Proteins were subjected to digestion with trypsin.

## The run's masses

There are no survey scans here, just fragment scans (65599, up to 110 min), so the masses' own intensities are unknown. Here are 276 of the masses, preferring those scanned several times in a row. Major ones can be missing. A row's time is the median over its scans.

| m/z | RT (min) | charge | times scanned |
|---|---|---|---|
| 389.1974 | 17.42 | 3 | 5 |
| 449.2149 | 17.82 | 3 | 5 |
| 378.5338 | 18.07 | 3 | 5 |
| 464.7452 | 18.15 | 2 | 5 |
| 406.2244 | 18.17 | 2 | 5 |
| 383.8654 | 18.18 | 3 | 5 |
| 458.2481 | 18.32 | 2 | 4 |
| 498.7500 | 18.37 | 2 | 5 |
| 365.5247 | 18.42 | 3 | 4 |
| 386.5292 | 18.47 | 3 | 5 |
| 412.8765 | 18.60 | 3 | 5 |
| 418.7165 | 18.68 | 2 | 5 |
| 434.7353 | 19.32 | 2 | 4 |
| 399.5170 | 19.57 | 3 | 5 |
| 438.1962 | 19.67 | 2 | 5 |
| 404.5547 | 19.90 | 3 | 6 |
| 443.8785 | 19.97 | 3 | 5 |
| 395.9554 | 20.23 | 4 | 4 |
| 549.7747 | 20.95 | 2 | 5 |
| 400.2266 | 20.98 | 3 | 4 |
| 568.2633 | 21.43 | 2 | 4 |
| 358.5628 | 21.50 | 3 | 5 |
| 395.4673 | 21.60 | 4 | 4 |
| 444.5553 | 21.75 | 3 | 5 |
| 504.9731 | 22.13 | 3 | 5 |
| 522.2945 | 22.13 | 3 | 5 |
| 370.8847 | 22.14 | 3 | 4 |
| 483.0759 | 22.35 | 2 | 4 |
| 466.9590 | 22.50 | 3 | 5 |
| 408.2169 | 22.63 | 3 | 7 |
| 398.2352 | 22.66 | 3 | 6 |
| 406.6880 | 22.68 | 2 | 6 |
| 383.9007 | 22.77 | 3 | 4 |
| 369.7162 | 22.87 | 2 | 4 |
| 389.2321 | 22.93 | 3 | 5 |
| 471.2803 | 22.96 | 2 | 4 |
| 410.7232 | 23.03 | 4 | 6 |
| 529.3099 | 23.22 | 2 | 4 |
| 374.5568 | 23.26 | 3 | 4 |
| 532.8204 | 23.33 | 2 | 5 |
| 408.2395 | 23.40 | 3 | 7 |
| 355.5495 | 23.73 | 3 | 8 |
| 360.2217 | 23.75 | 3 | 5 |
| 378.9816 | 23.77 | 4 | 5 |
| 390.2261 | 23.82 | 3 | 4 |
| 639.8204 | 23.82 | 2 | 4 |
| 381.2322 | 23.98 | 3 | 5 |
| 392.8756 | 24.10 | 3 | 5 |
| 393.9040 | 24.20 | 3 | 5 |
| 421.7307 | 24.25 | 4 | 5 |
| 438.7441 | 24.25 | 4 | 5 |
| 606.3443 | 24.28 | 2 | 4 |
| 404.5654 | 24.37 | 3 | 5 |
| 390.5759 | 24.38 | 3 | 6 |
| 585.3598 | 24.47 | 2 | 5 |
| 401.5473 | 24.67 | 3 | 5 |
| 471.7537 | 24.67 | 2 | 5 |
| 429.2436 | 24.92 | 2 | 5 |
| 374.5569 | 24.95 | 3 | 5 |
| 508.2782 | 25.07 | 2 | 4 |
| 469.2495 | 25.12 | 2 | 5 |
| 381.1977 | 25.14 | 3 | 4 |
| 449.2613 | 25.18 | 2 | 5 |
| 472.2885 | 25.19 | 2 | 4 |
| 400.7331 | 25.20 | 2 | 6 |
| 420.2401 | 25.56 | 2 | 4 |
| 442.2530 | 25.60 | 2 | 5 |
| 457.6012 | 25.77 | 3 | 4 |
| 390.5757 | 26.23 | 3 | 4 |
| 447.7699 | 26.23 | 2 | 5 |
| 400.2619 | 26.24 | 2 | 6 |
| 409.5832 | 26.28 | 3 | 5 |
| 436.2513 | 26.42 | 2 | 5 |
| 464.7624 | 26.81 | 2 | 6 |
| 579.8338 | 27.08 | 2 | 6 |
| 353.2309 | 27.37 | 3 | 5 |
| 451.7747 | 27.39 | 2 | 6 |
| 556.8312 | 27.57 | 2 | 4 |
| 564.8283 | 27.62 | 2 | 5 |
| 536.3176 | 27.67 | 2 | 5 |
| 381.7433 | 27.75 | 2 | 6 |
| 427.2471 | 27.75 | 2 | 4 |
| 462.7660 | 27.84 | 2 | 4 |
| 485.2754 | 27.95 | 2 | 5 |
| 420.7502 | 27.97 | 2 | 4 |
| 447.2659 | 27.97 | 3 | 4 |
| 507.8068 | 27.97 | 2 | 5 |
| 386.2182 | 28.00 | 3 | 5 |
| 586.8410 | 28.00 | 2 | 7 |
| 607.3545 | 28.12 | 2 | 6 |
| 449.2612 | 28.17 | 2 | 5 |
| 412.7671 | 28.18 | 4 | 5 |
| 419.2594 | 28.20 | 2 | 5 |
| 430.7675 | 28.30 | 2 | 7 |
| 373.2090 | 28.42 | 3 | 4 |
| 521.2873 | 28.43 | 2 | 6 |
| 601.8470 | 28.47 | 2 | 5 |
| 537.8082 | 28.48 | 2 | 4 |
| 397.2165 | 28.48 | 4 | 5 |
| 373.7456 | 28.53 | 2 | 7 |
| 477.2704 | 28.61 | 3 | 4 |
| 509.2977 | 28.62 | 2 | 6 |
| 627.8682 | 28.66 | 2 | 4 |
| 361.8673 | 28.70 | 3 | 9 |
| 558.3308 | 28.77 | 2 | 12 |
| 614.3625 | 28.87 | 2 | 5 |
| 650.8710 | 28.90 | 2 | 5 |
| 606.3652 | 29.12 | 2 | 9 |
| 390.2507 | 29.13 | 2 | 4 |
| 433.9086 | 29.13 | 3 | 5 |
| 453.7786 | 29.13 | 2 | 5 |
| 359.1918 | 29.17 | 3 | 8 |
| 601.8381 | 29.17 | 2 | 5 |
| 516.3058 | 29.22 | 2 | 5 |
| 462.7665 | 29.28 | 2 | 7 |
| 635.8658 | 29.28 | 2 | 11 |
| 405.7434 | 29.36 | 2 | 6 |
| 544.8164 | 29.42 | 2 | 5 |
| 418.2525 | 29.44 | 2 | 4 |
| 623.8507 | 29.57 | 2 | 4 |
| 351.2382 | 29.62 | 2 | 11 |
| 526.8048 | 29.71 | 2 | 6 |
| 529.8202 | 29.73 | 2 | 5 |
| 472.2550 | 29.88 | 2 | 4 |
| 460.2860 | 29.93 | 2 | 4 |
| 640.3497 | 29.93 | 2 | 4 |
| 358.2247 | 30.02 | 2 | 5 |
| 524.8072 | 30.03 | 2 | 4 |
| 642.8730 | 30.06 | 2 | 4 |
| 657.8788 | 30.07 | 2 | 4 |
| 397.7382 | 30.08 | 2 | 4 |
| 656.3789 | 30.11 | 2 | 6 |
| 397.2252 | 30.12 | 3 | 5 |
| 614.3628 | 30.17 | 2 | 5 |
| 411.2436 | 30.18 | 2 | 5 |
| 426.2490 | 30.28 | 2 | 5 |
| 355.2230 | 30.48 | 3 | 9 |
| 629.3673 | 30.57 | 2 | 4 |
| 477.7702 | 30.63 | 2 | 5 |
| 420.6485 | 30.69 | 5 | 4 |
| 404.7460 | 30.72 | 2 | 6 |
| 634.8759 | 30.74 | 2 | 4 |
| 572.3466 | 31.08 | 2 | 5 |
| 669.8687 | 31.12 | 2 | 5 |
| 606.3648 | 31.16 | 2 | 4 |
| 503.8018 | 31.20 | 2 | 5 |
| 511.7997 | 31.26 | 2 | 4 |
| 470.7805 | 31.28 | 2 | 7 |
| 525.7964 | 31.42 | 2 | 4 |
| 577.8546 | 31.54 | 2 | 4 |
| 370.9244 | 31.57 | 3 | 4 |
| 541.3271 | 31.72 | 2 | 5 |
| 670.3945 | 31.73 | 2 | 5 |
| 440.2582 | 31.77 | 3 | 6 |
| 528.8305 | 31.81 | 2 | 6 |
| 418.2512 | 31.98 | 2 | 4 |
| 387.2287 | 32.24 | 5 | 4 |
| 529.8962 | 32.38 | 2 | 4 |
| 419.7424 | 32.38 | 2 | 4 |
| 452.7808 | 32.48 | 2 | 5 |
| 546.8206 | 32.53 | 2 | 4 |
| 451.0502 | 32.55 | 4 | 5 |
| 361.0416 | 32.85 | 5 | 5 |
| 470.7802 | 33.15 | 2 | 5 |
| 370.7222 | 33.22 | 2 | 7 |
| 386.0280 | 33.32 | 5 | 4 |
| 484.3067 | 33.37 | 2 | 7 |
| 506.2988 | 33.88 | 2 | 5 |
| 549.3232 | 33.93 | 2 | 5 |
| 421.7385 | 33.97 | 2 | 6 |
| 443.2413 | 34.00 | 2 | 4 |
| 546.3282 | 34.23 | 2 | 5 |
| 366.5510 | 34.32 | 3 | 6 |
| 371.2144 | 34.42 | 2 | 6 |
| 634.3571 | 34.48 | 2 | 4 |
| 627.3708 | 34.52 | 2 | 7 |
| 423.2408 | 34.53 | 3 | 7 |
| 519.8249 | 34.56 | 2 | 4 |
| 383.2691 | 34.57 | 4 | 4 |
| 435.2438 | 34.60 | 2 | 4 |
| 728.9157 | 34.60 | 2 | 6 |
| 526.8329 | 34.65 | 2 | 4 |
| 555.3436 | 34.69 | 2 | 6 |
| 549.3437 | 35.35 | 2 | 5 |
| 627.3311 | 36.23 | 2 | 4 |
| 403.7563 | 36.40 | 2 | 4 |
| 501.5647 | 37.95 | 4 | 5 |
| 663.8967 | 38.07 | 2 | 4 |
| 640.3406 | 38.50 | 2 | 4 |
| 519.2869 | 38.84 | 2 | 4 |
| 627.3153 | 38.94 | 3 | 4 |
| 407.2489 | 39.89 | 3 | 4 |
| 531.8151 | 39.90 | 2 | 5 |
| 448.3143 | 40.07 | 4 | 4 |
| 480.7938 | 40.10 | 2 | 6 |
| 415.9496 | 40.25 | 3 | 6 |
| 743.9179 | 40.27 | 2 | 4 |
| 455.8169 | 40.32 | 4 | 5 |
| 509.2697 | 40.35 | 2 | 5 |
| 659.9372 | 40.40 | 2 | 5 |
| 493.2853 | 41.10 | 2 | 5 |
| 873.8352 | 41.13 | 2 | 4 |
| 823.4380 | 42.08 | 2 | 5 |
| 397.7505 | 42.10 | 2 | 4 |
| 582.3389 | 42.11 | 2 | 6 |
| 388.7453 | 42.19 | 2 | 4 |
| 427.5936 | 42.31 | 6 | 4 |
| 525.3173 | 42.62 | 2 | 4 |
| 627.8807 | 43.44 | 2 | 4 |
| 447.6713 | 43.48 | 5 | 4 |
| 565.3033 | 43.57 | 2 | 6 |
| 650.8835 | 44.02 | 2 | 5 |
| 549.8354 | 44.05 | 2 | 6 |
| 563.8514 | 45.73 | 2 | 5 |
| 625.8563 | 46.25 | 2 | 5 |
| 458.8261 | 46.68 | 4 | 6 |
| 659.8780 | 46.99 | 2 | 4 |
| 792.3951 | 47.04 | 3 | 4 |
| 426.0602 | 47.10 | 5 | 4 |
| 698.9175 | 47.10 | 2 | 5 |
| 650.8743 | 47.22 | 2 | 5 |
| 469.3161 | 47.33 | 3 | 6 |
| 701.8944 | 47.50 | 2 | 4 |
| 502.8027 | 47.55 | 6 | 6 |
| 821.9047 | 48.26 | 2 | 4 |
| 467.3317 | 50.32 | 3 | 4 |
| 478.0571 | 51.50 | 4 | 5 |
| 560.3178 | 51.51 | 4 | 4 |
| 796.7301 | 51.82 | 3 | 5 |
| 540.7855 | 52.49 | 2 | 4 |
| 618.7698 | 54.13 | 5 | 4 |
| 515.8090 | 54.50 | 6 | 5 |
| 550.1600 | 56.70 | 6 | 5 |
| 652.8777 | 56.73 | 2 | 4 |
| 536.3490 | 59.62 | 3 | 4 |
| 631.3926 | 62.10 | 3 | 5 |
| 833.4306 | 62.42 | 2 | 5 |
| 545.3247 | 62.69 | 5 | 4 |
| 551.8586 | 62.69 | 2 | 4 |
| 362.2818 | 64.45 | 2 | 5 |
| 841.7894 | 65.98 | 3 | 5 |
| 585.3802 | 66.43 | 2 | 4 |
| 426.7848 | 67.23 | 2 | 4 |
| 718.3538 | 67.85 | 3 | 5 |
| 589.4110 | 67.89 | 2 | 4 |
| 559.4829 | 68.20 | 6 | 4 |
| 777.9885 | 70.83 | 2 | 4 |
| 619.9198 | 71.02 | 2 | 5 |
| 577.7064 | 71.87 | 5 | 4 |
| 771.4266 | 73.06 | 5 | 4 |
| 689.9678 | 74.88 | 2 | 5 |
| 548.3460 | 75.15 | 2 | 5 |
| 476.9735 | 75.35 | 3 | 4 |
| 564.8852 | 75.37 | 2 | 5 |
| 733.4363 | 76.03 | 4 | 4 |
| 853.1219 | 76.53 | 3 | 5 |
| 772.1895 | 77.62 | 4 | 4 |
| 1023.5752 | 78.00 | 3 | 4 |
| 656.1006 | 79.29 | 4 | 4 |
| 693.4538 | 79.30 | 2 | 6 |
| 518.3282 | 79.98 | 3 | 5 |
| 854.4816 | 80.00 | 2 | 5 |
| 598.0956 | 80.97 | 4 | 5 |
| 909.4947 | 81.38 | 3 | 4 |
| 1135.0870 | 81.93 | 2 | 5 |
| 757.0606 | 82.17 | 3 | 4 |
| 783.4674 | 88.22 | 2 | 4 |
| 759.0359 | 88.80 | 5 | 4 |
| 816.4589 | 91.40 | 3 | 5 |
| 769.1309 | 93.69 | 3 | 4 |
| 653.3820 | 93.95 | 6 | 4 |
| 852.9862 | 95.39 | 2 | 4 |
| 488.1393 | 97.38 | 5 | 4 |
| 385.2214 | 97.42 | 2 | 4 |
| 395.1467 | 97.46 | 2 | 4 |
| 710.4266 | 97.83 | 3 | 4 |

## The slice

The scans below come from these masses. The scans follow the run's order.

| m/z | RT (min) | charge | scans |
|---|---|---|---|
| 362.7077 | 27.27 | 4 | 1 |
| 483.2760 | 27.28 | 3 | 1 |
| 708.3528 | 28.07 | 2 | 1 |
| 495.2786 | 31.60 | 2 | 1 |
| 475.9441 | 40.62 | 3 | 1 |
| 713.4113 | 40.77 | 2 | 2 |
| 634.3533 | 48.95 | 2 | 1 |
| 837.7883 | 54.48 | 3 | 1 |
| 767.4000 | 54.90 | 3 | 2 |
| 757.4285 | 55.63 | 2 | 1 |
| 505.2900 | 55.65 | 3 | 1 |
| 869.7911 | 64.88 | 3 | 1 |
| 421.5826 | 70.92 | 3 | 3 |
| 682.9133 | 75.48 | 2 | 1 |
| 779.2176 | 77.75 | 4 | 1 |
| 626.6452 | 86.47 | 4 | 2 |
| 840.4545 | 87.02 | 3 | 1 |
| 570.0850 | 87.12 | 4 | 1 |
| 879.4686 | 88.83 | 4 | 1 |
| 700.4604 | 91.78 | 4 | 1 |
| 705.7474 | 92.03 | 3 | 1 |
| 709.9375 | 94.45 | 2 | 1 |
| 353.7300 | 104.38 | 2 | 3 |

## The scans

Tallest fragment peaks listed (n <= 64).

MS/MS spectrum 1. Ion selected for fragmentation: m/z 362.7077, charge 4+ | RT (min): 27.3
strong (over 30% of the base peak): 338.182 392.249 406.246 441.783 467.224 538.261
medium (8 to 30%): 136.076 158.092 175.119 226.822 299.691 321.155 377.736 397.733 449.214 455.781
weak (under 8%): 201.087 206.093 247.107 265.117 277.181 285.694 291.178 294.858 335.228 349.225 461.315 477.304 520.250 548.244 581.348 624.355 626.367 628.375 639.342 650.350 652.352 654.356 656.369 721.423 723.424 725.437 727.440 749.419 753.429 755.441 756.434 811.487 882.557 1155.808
Marked peaks:
m/z 175.119: y1 +R
m/z 338.182: y2 +Y
m/z 467.224: y3 +E
m/z 538.261: y4 +A
m/z 461.315: b1 +[TMTpro]-R
m/z 299.691: b2²⁺ +H
m/z 349.225: b3²⁺ +V
m/z 377.736: b4²⁺ +G
m/z 811.487: b5 +G
m/z 406.246: b5²⁺
m/z 455.781: b6²⁺ +V
m/z 158.092: y1-NH3
m/z 321.155: y2-NH3
m/z 449.214: y3-H2O
m/z 520.250: y4-H2O
m/z 581.348: b2-NH3
m/z 291.178: b2-NH3²⁺
m/z 397.733: b5-NH3²⁺
m/z 201.087: int(AE)
m/z 136.076: imm. Y
Assignment: [TMTpro]-RHVGGVAEYR
Est. probability: 99%
Competing matches: none

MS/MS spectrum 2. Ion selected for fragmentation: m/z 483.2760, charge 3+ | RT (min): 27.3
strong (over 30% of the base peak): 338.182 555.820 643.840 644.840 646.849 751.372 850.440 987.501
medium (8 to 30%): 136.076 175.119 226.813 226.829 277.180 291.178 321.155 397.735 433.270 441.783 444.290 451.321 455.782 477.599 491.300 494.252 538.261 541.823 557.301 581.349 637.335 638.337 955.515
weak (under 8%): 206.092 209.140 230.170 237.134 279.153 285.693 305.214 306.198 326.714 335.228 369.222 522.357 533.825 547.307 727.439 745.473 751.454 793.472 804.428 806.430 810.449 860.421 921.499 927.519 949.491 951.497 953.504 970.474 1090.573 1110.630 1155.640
The same neutral mass as scan 1, at another charge and at about the same time. Shared peaks include scan 1's b6²⁺, y1, y2 and y4.
Marked peaks:
m/z 175.119: y1 +R
m/z 338.182: y2 +Y
m/z 538.261: y4 +AE
m/z 637.335: y5 +V
m/z 751.372: y7 +GG
m/z 850.440: y8 +V
m/z 987.501: y9 +H
m/z 494.252: y9²⁺
m/z 455.782: b6²⁺
m/z 491.300: b7²⁺ +A
m/z 1110.630: b8 +E
m/z 555.820: b8²⁺
m/z 321.155: y2-NH3
m/z 970.474: y9-NH3
m/z 581.349: b2-NH3
m/z 291.178: b2-NH3²⁺
m/z 369.222: b4-NH3²⁺
m/z 793.472: b5-H2O
m/z 397.735: b5-NH3²⁺
m/z 547.307: b8-NH3²⁺
m/z 477.599: precursor-NH3³⁺
m/z 209.140: int(HV-CO)
m/z 237.134: int(HV)
m/z 136.076: imm. Y
m/z 305.214: whole tag
Assignment: [TMTpro]-RHVGGVAEYR
Est. probability: 99%
Competing matches: none

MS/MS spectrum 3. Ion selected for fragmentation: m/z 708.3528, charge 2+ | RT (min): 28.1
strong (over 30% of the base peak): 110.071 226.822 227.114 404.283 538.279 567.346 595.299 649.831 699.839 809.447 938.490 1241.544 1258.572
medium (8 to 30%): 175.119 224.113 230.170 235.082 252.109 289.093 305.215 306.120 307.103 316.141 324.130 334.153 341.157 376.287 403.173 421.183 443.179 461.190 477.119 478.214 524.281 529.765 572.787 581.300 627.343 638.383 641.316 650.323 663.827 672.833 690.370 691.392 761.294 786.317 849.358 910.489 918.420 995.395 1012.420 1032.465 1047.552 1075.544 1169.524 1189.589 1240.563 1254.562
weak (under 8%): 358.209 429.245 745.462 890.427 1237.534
Marked peaks:
m/z 227.114: y2 +HA
m/z 341.157: y3 +N
m/z 478.214: y4 +H
m/z 849.358: y8
m/z 1012.420: y9 +Y
m/z 404.283: b1 +[TMTpro]-V
m/z 567.346: b2 +Y
m/z 638.383: b3 +A
m/z 809.447: b5 +GN
m/z 938.490: b6 +E
m/z 1075.544: b7 +H
m/z 538.279: b7²⁺
m/z 1189.589: b8 +N
m/z 595.299: b8²⁺
m/z 663.827: b9²⁺ +H
m/z 324.130: y3-NH3
m/z 461.190: y4-NH3
m/z 761.294: y7-NH3
m/z 995.395: y9-NH3
m/z 529.765: b7-NH3²⁺
m/z 376.287: a1
m/z 910.489: a6
m/z 1047.552: a7
m/z 699.839: precursor-NH3²⁺
m/z 224.113: int(HN-CO)
m/z 252.109: int(HN)
m/z 110.071: imm. H
m/z 305.215: whole tag
Assignment: [TMTpro]-VYAGNEHNHA
Est. probability: 99%
Competing matches: none

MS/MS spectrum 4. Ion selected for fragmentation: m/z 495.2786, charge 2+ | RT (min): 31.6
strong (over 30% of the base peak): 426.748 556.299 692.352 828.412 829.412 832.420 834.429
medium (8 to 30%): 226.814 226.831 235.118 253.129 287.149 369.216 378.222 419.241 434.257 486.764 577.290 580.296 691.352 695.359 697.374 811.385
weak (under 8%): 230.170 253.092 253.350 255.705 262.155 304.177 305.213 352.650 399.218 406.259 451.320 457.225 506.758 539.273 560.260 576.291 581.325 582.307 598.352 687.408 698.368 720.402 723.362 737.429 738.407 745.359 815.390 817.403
Marked peaks: none
Assignment: no reliable match

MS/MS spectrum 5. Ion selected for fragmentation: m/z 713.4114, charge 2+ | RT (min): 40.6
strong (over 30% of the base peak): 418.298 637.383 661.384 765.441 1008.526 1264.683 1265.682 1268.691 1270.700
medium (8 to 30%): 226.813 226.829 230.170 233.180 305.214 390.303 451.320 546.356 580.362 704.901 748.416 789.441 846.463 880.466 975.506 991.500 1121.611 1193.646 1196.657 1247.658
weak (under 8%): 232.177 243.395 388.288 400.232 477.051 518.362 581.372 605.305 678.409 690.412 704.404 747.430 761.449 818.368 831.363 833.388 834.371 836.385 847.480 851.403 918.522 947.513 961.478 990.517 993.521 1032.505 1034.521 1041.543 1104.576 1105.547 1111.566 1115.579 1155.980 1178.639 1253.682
Marked peaks:
m/z 451.320: y1 +K[TMTpro]
m/z 580.362: y2 +E
m/z 637.383: y3 +G
m/z 765.441: y4 +Q
m/z 880.466: y5 +D
m/z 1008.526: y6 +Q
m/z 418.298: b1 +[TMTpro]-I
m/z 546.356: b2 +Q
m/z 661.384: b3 +D
m/z 789.441: b4 +Q
m/z 846.463: b5 +G
m/z 975.506: b6 +E
m/z 747.430: y4-H2O
m/z 748.416: y4-NH3
m/z 990.517: y6-H2O
m/z 991.500: y6-NH3
m/z 390.303: a1
m/z 518.362: a2
m/z 761.449: a4
m/z 947.513: a6
m/z 704.404: precursor-H2O²⁺
m/z 704.901: precursor-NH3²⁺
m/z 305.214: whole tag
Assignment: [TMTpro]-IQDQGEK[TMTpro]
Est. probability: 99%
Competing matches: none

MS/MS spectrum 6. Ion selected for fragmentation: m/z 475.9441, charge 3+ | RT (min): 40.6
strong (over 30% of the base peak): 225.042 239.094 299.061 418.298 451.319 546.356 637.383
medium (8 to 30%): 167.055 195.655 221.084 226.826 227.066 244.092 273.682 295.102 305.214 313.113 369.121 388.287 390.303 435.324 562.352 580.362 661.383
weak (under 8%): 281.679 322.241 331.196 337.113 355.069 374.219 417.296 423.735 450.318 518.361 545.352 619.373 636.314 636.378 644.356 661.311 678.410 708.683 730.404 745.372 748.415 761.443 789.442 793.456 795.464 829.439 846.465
Same neutral mass as scan 5, at another charge and at about the same time. Shared peaks include that scan's b1, b2, b3, b4, b5, y1, y2 and y3.
Marked peaks:
m/z 451.319: y1 +K[TMTpro]
m/z 580.362: y2 +E
m/z 637.383: y3 +G
m/z 418.298: b1 +[TMTpro]-I
m/z 546.356: b2 +Q
m/z 661.383: b3 +D
m/z 789.442: b4 +Q
m/z 846.465: b5 +G
m/z 562.352: y2-H2O
m/z 281.679: y2-H2O²⁺
m/z 619.373: y3-H2O
m/z 748.415: y4-NH3
m/z 374.219: y4-H2O²⁺
m/z 644.356: b3-NH3
m/z 829.439: b5-NH3
m/z 390.303: a1
m/z 518.361: a2
m/z 761.443: a4
m/z 244.092: int(QD)
m/z 305.214: whole tag
Assignment: [TMTpro]-IQDQGEK[TMTpro]
Est. probability: 99%
Competing matches: none

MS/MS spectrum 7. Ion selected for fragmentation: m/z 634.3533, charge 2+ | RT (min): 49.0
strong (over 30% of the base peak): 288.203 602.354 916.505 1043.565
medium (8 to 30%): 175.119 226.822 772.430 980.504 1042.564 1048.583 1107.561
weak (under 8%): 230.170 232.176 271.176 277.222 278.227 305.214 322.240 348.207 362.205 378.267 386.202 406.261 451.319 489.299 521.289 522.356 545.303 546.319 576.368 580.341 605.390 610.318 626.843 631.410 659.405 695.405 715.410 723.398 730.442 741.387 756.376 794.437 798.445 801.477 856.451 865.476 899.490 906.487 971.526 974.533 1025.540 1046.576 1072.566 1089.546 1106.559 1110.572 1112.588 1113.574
Marked peaks:
m/z 175.119: y1 +R
m/z 288.203: y2 +I
m/z 545.303: y5 +AAD
m/z 715.410: y7 +GI
m/z 406.261: b1 +[TMTpro]-T
m/z 610.318: b3 +M[Oxidation]G
m/z 723.398: b4 +I
m/z 794.437: b5 +A
m/z 865.476: b6 +A
m/z 980.504: b7 +D
m/z 271.176: y2-NH3
m/z 386.202: y3-NH3
m/z 798.445: y8-CH4SO
m/z 489.299: b2-CH4SO
m/z 546.319: b3-CH4SO
m/z 659.405: b4-CH4SO
m/z 730.442: b5-CH4SO
m/z 801.477: b6-CH4SO
m/z 916.505: b7-CH4SO
m/z 378.267: a1
m/z 695.405: a4
m/z 602.354: precursor-CH4SO²⁺
m/z 305.214: whole tag
Assignment: [TMTpro]-TM[Oxidation]GIAADIR
Est. probability: 99%
Competing matches: none

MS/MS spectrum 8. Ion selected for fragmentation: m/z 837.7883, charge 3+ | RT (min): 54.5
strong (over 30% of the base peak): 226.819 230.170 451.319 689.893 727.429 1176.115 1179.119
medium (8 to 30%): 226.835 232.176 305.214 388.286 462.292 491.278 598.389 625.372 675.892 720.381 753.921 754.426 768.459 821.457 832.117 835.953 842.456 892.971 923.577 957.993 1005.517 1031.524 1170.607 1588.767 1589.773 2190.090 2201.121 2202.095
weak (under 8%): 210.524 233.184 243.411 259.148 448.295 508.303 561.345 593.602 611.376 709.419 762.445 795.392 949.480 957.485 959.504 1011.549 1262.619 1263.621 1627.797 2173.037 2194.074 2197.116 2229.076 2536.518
Marked peaks:
m/z 451.319: y1 +K[TMTpro]
m/z 598.389: y2 +F
m/z 727.429: y3 +E
m/z 842.456: y4 +D
m/z 1005.517: y5 +Y
m/z 1262.619: y7 +EQ
m/z 1588.767: y10 +PTQ
m/z 491.278: b2 +[TMTpro]-GE
m/z 923.577: b3 +K[TMTpro]
m/z 462.292: b3²⁺
m/z 561.345: b5²⁺ +PT
m/z 625.372: b6²⁺ +Q
m/z 689.893: b7²⁺ +E
m/z 753.921: b8²⁺ +Q
m/z 892.971: b10²⁺ +YD
m/z 957.485: b11²⁺ +E
m/z 709.419: y3-H2O
m/z 832.117: precursor-NH3³⁺
m/z 305.214: whole tag
m/z 754.426: b8²⁺+i
m/z 1263.621: y7+i
m/z 1589.773: y10+i
Assignment: [TMTpro]-GEK[TMTpro]PTQEQYDEFK[TMTpro]
Est. probability: 99%
Competing matches: none

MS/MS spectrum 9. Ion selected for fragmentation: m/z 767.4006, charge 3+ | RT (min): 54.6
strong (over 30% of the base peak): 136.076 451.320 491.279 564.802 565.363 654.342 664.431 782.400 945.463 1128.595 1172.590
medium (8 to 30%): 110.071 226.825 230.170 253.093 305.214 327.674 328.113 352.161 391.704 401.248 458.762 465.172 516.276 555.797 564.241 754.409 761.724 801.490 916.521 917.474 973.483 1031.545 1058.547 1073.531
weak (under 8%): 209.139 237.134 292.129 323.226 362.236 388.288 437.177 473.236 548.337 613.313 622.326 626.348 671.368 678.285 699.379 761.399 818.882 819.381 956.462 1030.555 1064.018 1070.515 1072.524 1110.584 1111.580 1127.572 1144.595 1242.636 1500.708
Marked peaks:
m/z 451.320: y1 +K[TMTpro]
m/z 565.363: y2 +N
m/z 664.431: y3 +V
m/z 801.490: y4 +H
m/z 401.248: y4²⁺
m/z 916.521: y5 +D
m/z 458.762: y5²⁺
m/z 1031.545: y6 +N[Deamidated]
m/z 516.276: y6²⁺
m/z 1128.595: y7 +P
m/z 564.802: y7²⁺
m/z 1242.636: y8 +N
m/z 362.236: b1 +[TMTpro]-G
m/z 491.279: b2 +E
m/z 654.342: b3 +Y
m/z 782.400: b4 +Q
m/z 945.463: b5 +Y
m/z 1058.547: b6 +L
m/z 1172.590: b7 +N
m/z 818.882: b11²⁺
m/z 548.337: y2-NH3
m/z 1110.584: y7-H2O
m/z 1111.580: y7-NH3
m/z 555.797: y7-H2O²⁺
m/z 613.313: y8-NH3²⁺
m/z 626.348: a3
m/z 754.409: a4
m/z 917.474: a5
m/z 1030.555: a6
m/z 1144.595: a7
m/z 761.399: precursor-H2O³⁺
m/z 761.724: precursor-NH3³⁺
m/z 209.139: int(HV-CO)
m/z 237.134: int(HV)
m/z 253.093: int(DH)
m/z 292.129: int(YQ)
m/z 328.113: int(PN[Deamidated]D)
m/z 352.161: int(DHV)
m/z 465.172: int(PN[Deamidated]DH)
m/z 564.241: int(PN[Deamidated]DHV)
m/z 678.285: int(PN[Deamidated]DHVN)
m/z 110.071: imm. H
m/z 136.076: imm. Y
m/z 305.214: whole tag
m/z 819.381: b11²⁺+i
Assignment: [TMTpro]-GEYQYLNPN[Deamidated]DHVNK[TMTpro]
Est. probability: 99%
Competing matches: none

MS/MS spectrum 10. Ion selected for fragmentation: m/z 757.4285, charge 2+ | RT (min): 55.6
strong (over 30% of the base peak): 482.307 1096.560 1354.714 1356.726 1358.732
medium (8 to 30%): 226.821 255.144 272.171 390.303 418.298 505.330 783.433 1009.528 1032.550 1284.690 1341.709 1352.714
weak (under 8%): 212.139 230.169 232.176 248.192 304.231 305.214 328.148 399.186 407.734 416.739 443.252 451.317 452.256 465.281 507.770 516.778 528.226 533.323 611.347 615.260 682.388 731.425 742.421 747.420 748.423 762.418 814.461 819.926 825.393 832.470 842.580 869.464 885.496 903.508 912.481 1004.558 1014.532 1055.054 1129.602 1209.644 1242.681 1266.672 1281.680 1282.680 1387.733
Marked peaks:
m/z 272.171: y2 +PR
m/z 482.307: y4 +PI
m/z 611.347: y5 +E
m/z 682.388: y6 +A
m/z 783.433: y7 +T
m/z 912.481: y8 +E
m/z 1009.528: y9 +P
m/z 1096.560: y10 +S
m/z 418.298: b1 +[TMTpro]-I
m/z 505.330: b2 +S
m/z 731.425: b4 +PE
m/z 832.470: b5 +T
m/z 903.508: b6 +A
m/z 1032.550: b7 +E
m/z 1129.602: b8 +P
m/z 1242.681: b9 +I
m/z 255.144: y2-NH3
m/z 465.281: y4-NH3
m/z 814.461: b5-H2O
m/z 885.496: b6-H2O
m/z 1014.532: b7-H2O
m/z 390.303: a1
m/z 1004.558: a7
m/z 748.423: precursor-H2O²⁺
m/z 328.148: int(PET)
m/z 399.186: int(PETA)
m/z 528.226: int(PETAE)
m/z 305.214: whole tag
Assignment: [TMTpro]-ISPETAEPIPR
Est. probability: 99%
Competing matches: none

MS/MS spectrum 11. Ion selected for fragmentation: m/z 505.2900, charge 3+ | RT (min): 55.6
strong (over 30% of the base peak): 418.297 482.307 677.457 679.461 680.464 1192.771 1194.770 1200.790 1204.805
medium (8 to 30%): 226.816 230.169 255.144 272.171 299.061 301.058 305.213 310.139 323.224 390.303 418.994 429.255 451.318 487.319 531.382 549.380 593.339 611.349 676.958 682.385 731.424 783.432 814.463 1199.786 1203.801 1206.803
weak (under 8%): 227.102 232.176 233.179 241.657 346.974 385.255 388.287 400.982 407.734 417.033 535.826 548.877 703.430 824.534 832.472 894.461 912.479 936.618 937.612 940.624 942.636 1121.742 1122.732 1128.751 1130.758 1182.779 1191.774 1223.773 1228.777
The same neutral mass as scan 10, at another charge and at about the same time. Shared peaks include that scan's b4, b5, y2, y4, y5, y6, y7 and y8.
Marked peaks:
m/z 272.171: y2 +PR
m/z 385.255: y3 +I
m/z 482.307: y4 +P
m/z 241.657: y4²⁺
m/z 611.349: y5 +E
m/z 682.385: y6 +A
m/z 783.432: y7 +T
m/z 912.479: y8 +E
m/z 418.297: b1 +[TMTpro]-I
m/z 731.424: b4 +SPE
m/z 832.472: b5 +T
m/z 255.144: y2-NH3
m/z 593.339: y5-H2O
m/z 894.461: y8-H2O
m/z 487.319: b2-H2O
m/z 814.463: b5-H2O
m/z 390.303: a1
m/z 703.430: a4
m/z 305.213: whole tag
Assignment: [TMTpro]-ISPETAEPIPR
Est. probability: 99%
Competing matches: none

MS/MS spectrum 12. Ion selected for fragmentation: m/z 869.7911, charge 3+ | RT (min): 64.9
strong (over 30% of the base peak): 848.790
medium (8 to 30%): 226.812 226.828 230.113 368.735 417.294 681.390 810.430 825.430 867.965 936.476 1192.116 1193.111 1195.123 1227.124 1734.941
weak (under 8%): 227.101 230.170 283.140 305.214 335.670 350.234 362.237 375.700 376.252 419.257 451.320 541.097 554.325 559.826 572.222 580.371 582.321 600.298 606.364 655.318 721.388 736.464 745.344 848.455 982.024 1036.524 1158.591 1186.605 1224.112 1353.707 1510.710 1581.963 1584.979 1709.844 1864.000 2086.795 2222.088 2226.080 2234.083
Marked peaks:
m/z 451.320: y1 +K[TMTpro]
m/z 736.464: y3 +RE
m/z 368.735: y3²⁺
m/z 362.237: b1 +[TMTpro]-G
m/z 419.257: b2 +G
m/z 582.321: b3 +Y
m/z 681.390: b4 +V
m/z 810.430: b5 +E
m/z 1036.524: b7 +PE
m/z 554.325: a3
m/z 305.214: whole tag
Assignment: [TMTpro]-GGYVEPEYIDAMLEREK[TMTpro]
Est. probability: 98%
Competing matches: none

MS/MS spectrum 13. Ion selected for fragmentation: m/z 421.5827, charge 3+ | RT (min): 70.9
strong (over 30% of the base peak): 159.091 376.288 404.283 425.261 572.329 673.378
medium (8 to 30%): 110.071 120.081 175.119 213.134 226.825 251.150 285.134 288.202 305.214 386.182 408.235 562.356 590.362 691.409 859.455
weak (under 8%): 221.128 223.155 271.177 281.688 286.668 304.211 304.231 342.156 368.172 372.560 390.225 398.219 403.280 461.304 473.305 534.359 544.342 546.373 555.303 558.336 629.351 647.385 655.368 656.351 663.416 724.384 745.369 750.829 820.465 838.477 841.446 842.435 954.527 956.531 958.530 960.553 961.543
Marked peaks:
m/z 175.119: y1 +R
m/z 288.202: y2 +L
m/z 425.261: y3 +H
m/z 213.134: y3²⁺
m/z 572.329: y4 +F
m/z 286.668: y4²⁺
m/z 673.378: y5 +T
m/z 859.455: y6 +W
m/z 404.283: b1 +[TMTpro]-V
m/z 590.362: b2 +W
m/z 691.409: b3 +T
m/z 838.477: b4 +F
m/z 271.177: y2-NH3
m/z 408.235: y3-NH3
m/z 555.303: y4-NH3
m/z 655.368: y5-H2O
m/z 656.351: y5-NH3
m/z 841.446: y6-H2O
m/z 842.435: y6-NH3
m/z 820.465: b4-H2O
m/z 376.288: a1
m/z 663.416: a3
m/z 223.155: int(HL-CO)
m/z 251.150: int(HL)
m/z 285.134: int(FH)
m/z 368.172: int(TFH-H2O)
m/z 386.182: int(TFH)
m/z 398.219: int(FHL)
m/z 110.071: imm. H
m/z 120.081: imm. F
m/z 159.091: imm. W
m/z 305.214: whole tag
Assignment: [TMTpro]-VWTFHLR
Est. probability: 99%
Competing matches: none

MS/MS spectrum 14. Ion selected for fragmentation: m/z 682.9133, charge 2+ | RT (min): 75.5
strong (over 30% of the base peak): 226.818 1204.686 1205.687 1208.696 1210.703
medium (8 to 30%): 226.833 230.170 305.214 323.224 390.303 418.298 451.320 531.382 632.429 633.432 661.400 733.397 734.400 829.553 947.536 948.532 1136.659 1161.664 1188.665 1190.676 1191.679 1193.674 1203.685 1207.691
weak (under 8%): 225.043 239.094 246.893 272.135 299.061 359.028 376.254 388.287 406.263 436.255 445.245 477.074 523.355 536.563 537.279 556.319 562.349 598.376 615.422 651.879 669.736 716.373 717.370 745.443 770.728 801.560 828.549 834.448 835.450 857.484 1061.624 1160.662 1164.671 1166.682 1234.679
Marked peaks:
m/z 537.279: y4
m/z 733.397: y6 +PV
m/z 834.448: y7 +T
m/z 947.536: y8 +L
m/z 418.298: b1 +[TMTpro]-I
m/z 531.382: b2 +L
m/z 632.429: b3 +T
m/z 828.549: b5 +PV
m/z 272.135: y2-NH3
m/z 716.373: y6-NH3
m/z 390.303: a1
m/z 305.214: whole tag
Assignment: [TMTpro]-ILTPVFTNR
Est. probability: 90%
Competing matches: none

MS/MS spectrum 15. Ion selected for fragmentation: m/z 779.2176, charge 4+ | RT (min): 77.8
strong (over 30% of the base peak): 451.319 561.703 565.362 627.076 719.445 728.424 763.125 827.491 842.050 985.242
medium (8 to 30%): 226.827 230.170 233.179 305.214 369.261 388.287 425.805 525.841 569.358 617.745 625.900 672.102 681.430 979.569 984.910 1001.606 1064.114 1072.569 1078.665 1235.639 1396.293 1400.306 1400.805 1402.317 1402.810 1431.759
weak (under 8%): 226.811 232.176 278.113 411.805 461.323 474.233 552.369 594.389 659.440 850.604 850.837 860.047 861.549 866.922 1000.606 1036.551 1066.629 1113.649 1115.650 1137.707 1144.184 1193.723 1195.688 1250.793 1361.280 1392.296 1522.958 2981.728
Marked peaks:
m/z 451.319: y1 +K[TMTpro]
m/z 565.362: y2 +N
m/z 728.424: y3 +Y
m/z 827.491: y4 +V
m/z 1072.569: y6 +NM
m/z 1235.639: y7 +Y
m/z 1431.759: y9 +PV
m/z 369.261: b1²⁺ +[TMTpro]-K[TMTpro]
m/z 850.604: b2 +I
m/z 425.805: b2²⁺
m/z 461.323: b3²⁺ +A
m/z 525.841: b4²⁺ +E
m/z 1137.707: b5 +S
m/z 569.358: b5²⁺
m/z 1250.793: b6 +I
m/z 625.900: b6²⁺
m/z 842.050: b7²⁺ +K[TMTpro]
m/z 561.703: b7³⁺
m/z 627.076: b9³⁺ +PV
m/z 681.430: b10³⁺ +Y
m/z 1078.665: b11²⁺ +N
m/z 719.445: b11³⁺
m/z 1144.184: b12²⁺ +M
m/z 763.125: b12³⁺
m/z 1193.723: b13²⁺ +V
m/z 278.113: int(YN)
m/z 474.233: int(PVYN)
m/z 305.214: whole tag
Assignment: [TMTpro]-K[TMTpro]IAESIK[TMTpro]PVYNMVYNK[TMTpro]
Est. probability: 99%
Competing matches: none

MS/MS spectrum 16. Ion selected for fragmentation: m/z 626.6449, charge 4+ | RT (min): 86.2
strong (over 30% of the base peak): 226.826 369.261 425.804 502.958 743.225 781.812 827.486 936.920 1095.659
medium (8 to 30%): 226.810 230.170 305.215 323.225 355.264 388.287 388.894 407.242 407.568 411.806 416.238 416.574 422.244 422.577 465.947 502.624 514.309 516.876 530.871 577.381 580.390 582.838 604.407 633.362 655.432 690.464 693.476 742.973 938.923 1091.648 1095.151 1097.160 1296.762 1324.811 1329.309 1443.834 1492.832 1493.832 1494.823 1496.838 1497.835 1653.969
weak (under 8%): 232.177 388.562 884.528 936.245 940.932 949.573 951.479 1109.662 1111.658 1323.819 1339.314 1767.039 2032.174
Marked peaks:
m/z 949.573: y5
m/z 1296.762: y8 +TFV
m/z 1443.834: y9 +F
m/z 1653.969: y11 +PI
m/z 827.486: y11²⁺
m/z 1767.039: y12 +I
m/z 369.261: b1²⁺ +[TMTpro]-K[TMTpro]
m/z 425.804: b2²⁺ +I
m/z 530.871: b4²⁺ +PI
m/z 604.407: b5²⁺ +F
m/z 305.215: whole tag
Assignment: [TMTpro]-K[TMTpro]IPIFTFVNK[TMTpro]LDR
Est. probability: 70%
Competing matches: none

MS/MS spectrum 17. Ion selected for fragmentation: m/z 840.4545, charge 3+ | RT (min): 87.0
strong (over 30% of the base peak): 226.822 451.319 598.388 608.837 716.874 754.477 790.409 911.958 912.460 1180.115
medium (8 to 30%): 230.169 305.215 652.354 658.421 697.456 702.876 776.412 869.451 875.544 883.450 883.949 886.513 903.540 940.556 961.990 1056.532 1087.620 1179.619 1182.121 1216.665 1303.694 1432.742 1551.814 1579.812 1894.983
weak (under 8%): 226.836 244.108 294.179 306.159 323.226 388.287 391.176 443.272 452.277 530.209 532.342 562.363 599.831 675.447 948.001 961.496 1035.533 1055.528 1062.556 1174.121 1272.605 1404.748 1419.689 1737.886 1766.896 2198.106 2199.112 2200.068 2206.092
Marked peaks:
m/z 451.319: y1 +K[TMTpro]
m/z 598.388: y2 +F
m/z 697.456: y3 +V
m/z 754.477: y4 +G
m/z 940.556: y5 +W
m/z 1087.620: y6 +F
m/z 562.363: b2 +[TMTpro]-TR
m/z 675.447: b3 +L
m/z 903.540: b5 +PM
m/z 452.277: b5²⁺
m/z 1216.665: b8 +PTD
m/z 608.837: b8²⁺
m/z 1303.694: b9 +S
m/z 652.354: b9²⁺
m/z 1432.742: b10 +E
m/z 716.874: b10²⁺
m/z 1579.812: b11 +F
m/z 790.409: b11²⁺
m/z 883.450: b12²⁺ +W
m/z 911.958: b13²⁺ +G
m/z 961.496: b14²⁺ +V
m/z 658.421: b3-NH3
m/z 886.513: b5-NH3
m/z 443.272: b5-H2O²⁺
m/z 599.831: b8-H2O²⁺
m/z 875.544: a5
m/z 1404.748: a10
m/z 1551.814: a11
m/z 244.108: int(WG)
m/z 391.176: int(FWG)
m/z 530.209: int(PTDSE)
m/z 305.215: whole tag
m/z 883.949: b12²⁺+i
m/z 912.460: b13²⁺+i
m/z 961.990: b14²⁺+i
Assignment: [TMTpro]-TRLPMPTDSEFWGVFK[TMTpro]
Est. probability: 99%
Competing matches: none

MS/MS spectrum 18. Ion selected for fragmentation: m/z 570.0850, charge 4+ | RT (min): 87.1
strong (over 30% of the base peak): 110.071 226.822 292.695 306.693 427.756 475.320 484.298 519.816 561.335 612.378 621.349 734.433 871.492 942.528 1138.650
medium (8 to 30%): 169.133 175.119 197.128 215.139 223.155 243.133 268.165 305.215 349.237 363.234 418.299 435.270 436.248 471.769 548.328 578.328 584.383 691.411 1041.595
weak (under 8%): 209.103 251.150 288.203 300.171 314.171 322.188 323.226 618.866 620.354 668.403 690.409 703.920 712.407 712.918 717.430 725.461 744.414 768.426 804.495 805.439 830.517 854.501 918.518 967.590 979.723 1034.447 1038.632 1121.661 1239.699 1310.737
Marked peaks:
m/z 175.119: y1 +R
m/z 288.203: y2 +L
m/z 435.270: y3 +F
m/z 621.349: y4 +W
m/z 734.433: y5 +I
m/z 871.492: y6 +H
m/z 436.248: y6²⁺
m/z 942.528: y7 +A
m/z 471.769: y7²⁺
m/z 1041.595: y8 +V
m/z 1138.650: y9 +P
m/z 1239.699: y10 +T
m/z 620.354: y10²⁺
m/z 1310.737: y11 +A
m/z 712.407: y12²⁺ +L
m/z 418.299: b1 +[TMTpro]-L
m/z 475.320: b2 +G
m/z 612.378: b3 +H
m/z 306.693: b3²⁺
m/z 725.461: b4 +I
m/z 363.234: b4²⁺
m/z 854.501: b5 +E
m/z 427.756: b5²⁺
m/z 967.590: b6 +L
m/z 484.298: b6²⁺
m/z 1038.632: b7 +A
m/z 519.816: b7²⁺
m/z 618.866: b9²⁺ +TP
m/z 668.403: b10²⁺ +V
m/z 703.920: b11²⁺ +A
m/z 768.426: y13-NH3²⁺
m/z 1121.661: b8-H2O
m/z 561.335: b8-H2O²⁺
m/z 584.383: a3
m/z 169.133: int(PV-CO)
m/z 197.128: int(PV)
m/z 209.103: int(AH)
m/z 215.139: int(IE-CO)
m/z 223.155: int(HI-CO)
m/z 243.133: int(IE)
m/z 251.150: int(HI)
m/z 268.165: int(PVA)
m/z 300.171: int(IW)
m/z 314.171: int(ELA)
m/z 322.188: int(AHI)
m/z 110.071: imm. H
m/z 305.215: whole tag
Assignment: [TMTpro]-LGHIELATPVAHIWFLR
Est. probability: 99%
Competing matches: none

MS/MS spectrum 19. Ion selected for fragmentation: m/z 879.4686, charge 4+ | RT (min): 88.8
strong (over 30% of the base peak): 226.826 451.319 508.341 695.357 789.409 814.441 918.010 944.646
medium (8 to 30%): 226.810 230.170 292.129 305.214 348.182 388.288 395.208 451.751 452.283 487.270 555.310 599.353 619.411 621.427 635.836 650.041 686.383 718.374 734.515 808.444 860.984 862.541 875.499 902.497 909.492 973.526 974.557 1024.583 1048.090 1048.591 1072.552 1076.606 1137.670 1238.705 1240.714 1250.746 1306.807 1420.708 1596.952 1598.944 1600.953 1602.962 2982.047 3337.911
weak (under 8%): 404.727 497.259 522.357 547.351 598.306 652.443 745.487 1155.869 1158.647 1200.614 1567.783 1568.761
Marked peaks:
m/z 497.259: y4
m/z 598.306: y5 +T
m/z 695.357: y6 +P
m/z 348.182: y6²⁺
m/z 808.444: y7 +I
m/z 404.727: y7²⁺
m/z 909.492: y8 +T
m/z 1072.552: y9 +Y
m/z 1200.614: y10 +Q
m/z 1420.708: y12 +GY
m/z 1567.783: y13 +F
m/z 555.310: b2 +[TMTpro]-SY
m/z 718.374: b3 +Y
m/z 789.409: b4 +A
m/z 902.497: b5 +L
m/z 973.526: b6 +A
m/z 860.984: b10²⁺
m/z 918.010: b11²⁺ +N
m/z 974.557: b12²⁺ +I
m/z 1048.090: b13²⁺ +F
m/z 1076.606: b14²⁺ +G
m/z 619.411: int(SVK[TMTpro])
m/z 305.214: whole tag
m/z 1048.591: b13²⁺+i
Assignment: [TMTpro]-SYYALAESVK[TMTpro]NIFGYQYTIPTHQGR
Est. probability: 99%
Competing matches: none
Probably co-isolated: [TMTpro]-FFSQPLLLGK[TMTpro], 2+, precursor 879.54. Ions: y1 451.319, y2 508.341, b2 599.353, y3 621.427, b3 686.383, y4 734.515, b4 814.441, y6 944.646, b6 1024.583, b7 1137.670, b8 1250.746, y9 1306.807

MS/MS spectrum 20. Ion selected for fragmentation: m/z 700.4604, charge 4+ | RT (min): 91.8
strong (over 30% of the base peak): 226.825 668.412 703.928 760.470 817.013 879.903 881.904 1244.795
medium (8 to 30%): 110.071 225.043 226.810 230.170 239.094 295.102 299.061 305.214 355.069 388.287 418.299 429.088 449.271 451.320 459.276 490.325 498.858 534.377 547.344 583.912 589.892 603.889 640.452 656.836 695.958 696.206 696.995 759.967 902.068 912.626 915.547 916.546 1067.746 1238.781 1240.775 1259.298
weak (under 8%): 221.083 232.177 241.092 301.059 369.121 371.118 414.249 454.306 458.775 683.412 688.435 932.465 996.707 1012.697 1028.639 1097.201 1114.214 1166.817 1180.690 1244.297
Marked peaks:
m/z 451.320: y1 +K[TMTpro]
m/z 996.707: y3 +LK[TMTpro]
m/z 498.858: y3²⁺
m/z 1067.746: y4 +A
m/z 534.377: y4²⁺
m/z 1166.817: y5 +V
m/z 583.912: y5²⁺
m/z 640.452: y6²⁺ +L
m/z 696.995: y7²⁺ +L
m/z 418.299: b1 +[TMTpro]-L
m/z 490.325: b3²⁺ +K[TMTpro]E
m/z 547.344: b4²⁺ +N
m/z 603.889: b5²⁺ +L
m/z 668.412: b6²⁺ +E
m/z 703.928: b7²⁺ +A
m/z 760.470: b8²⁺ +L
m/z 817.013: b9²⁺ +L
m/z 902.068: b11²⁺ +VA
m/z 695.958: precursor-H2O⁴⁺
m/z 696.206: precursor-NH3⁴⁺
m/z 305.214: whole tag
Assignment: [TMTpro]-LK[TMTpro]ENLEALLVALK[TMTpro]K[TMTpro]
Est. probability: 99%
Competing matches: none

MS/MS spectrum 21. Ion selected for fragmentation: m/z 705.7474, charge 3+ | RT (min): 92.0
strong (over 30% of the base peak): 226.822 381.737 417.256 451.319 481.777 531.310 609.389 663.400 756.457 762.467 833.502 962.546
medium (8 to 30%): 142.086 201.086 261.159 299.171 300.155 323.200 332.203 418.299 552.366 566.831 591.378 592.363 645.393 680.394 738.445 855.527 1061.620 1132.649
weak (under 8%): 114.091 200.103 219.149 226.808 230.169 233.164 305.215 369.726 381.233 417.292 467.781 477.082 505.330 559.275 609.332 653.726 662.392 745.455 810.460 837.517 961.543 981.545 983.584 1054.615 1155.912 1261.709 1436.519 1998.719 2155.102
Marked peaks:
m/z 451.319: y1 +K[TMTpro]
m/z 552.366: y2 +T
m/z 609.389: y3 +G
m/z 756.457: y4 +F
m/z 855.527: y5 +V
m/z 983.584: y6 +Q
m/z 1054.615: y7 +A
m/z 418.299: b1 +[TMTpro]-L
m/z 505.330: b2 +S
m/z 592.363: b3 +S
m/z 663.400: b4 +A
m/z 762.467: b5 +V
m/z 833.502: b6 +A
m/z 962.546: b7 +E
m/z 1061.620: b8 +V
m/z 1132.649: b9 +A
m/z 591.378: y3-H2O
m/z 738.445: y4-H2O
m/z 369.726: y4-H2O²⁺
m/z 837.517: y5-H2O
m/z 645.393: b4-H2O
m/z 200.103: int(AQ)
m/z 201.086: int(AE)
m/z 299.171: int(VAQ)
m/z 300.155: int(VAE)
m/z 305.215: whole tag
Assignment: [TMTpro]-LSSAVAEVAQVFGTK[TMTpro]
Est. probability: 99%
Competing matches: none

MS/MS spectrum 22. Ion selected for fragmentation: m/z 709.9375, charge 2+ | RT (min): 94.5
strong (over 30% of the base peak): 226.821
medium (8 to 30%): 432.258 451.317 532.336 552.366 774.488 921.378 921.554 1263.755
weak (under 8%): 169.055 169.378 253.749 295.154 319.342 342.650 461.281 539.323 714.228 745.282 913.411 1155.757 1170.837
Marked peaks: none
Assignment: not identified

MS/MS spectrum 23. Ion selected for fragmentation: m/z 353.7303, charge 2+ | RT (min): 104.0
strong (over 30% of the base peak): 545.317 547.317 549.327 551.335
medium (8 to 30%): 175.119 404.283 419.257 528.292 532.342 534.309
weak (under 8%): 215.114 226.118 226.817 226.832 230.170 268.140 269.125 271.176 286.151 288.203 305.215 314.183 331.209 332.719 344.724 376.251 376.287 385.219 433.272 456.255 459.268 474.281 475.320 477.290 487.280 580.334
Marked peaks: none
Assignment: no confident match

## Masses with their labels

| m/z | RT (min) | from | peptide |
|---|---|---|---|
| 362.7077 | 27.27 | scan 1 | [TMTpro]-RHVGGVAEYR |
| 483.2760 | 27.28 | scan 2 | [TMTpro]-RHVGGVAEYR |
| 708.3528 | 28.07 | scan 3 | [TMTpro]-VYAGNEHNHA |
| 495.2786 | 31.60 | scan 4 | no label |
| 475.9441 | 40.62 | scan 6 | [TMTpro]-IQDQGEK[TMTpro] |
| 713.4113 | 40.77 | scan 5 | [TMTpro]-IQDQGEK[TMTpro] |
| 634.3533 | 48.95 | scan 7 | [TMTpro]-TM[Oxidation]GIAADIR |
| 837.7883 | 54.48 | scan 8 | [TMTpro]-GEK[TMTpro]PTQEQYDEFK[TMTpro] |
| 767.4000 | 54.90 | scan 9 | [TMTpro]-GEYQYLNPN[Deamidated]DHVNK[TMTpro] |
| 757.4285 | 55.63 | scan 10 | [TMTpro]-ISPETAEPIPR |
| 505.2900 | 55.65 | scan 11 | [TMTpro]-ISPETAEPIPR |
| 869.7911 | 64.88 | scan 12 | [TMTpro]-GGYVEPEYIDAMLEREK[TMTpro] |
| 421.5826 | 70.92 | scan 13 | [TMTpro]-VWTFHLR |
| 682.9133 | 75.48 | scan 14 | [TMTpro]-ILTPVFTNR |
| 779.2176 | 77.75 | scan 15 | [TMTpro]-K[TMTpro]IAESIK[TMTpro]PVYNMVYNK[TMTpro] |
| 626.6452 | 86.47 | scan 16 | [TMTpro]-K[TMTpro]IPIFTFVNK[TMTpro]LDR (uncertain) |
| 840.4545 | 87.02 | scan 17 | [TMTpro]-TRLPMPTDSEFWGVFK[TMTpro] |
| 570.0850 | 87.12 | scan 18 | [TMTpro]-LGHIELATPVAHIWFLR |
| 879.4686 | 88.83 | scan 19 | [TMTpro]-SYYALAESVK[TMTpro]NIFGYQYTIPTHQGR |
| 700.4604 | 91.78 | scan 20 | [TMTpro]-LK[TMTpro]ENLEALLVALK[TMTpro]K[TMTpro] |
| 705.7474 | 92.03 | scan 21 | [TMTpro]-LSSAVAEVAQVFGTK[TMTpro] |
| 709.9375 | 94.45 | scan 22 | no label |
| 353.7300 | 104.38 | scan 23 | no label |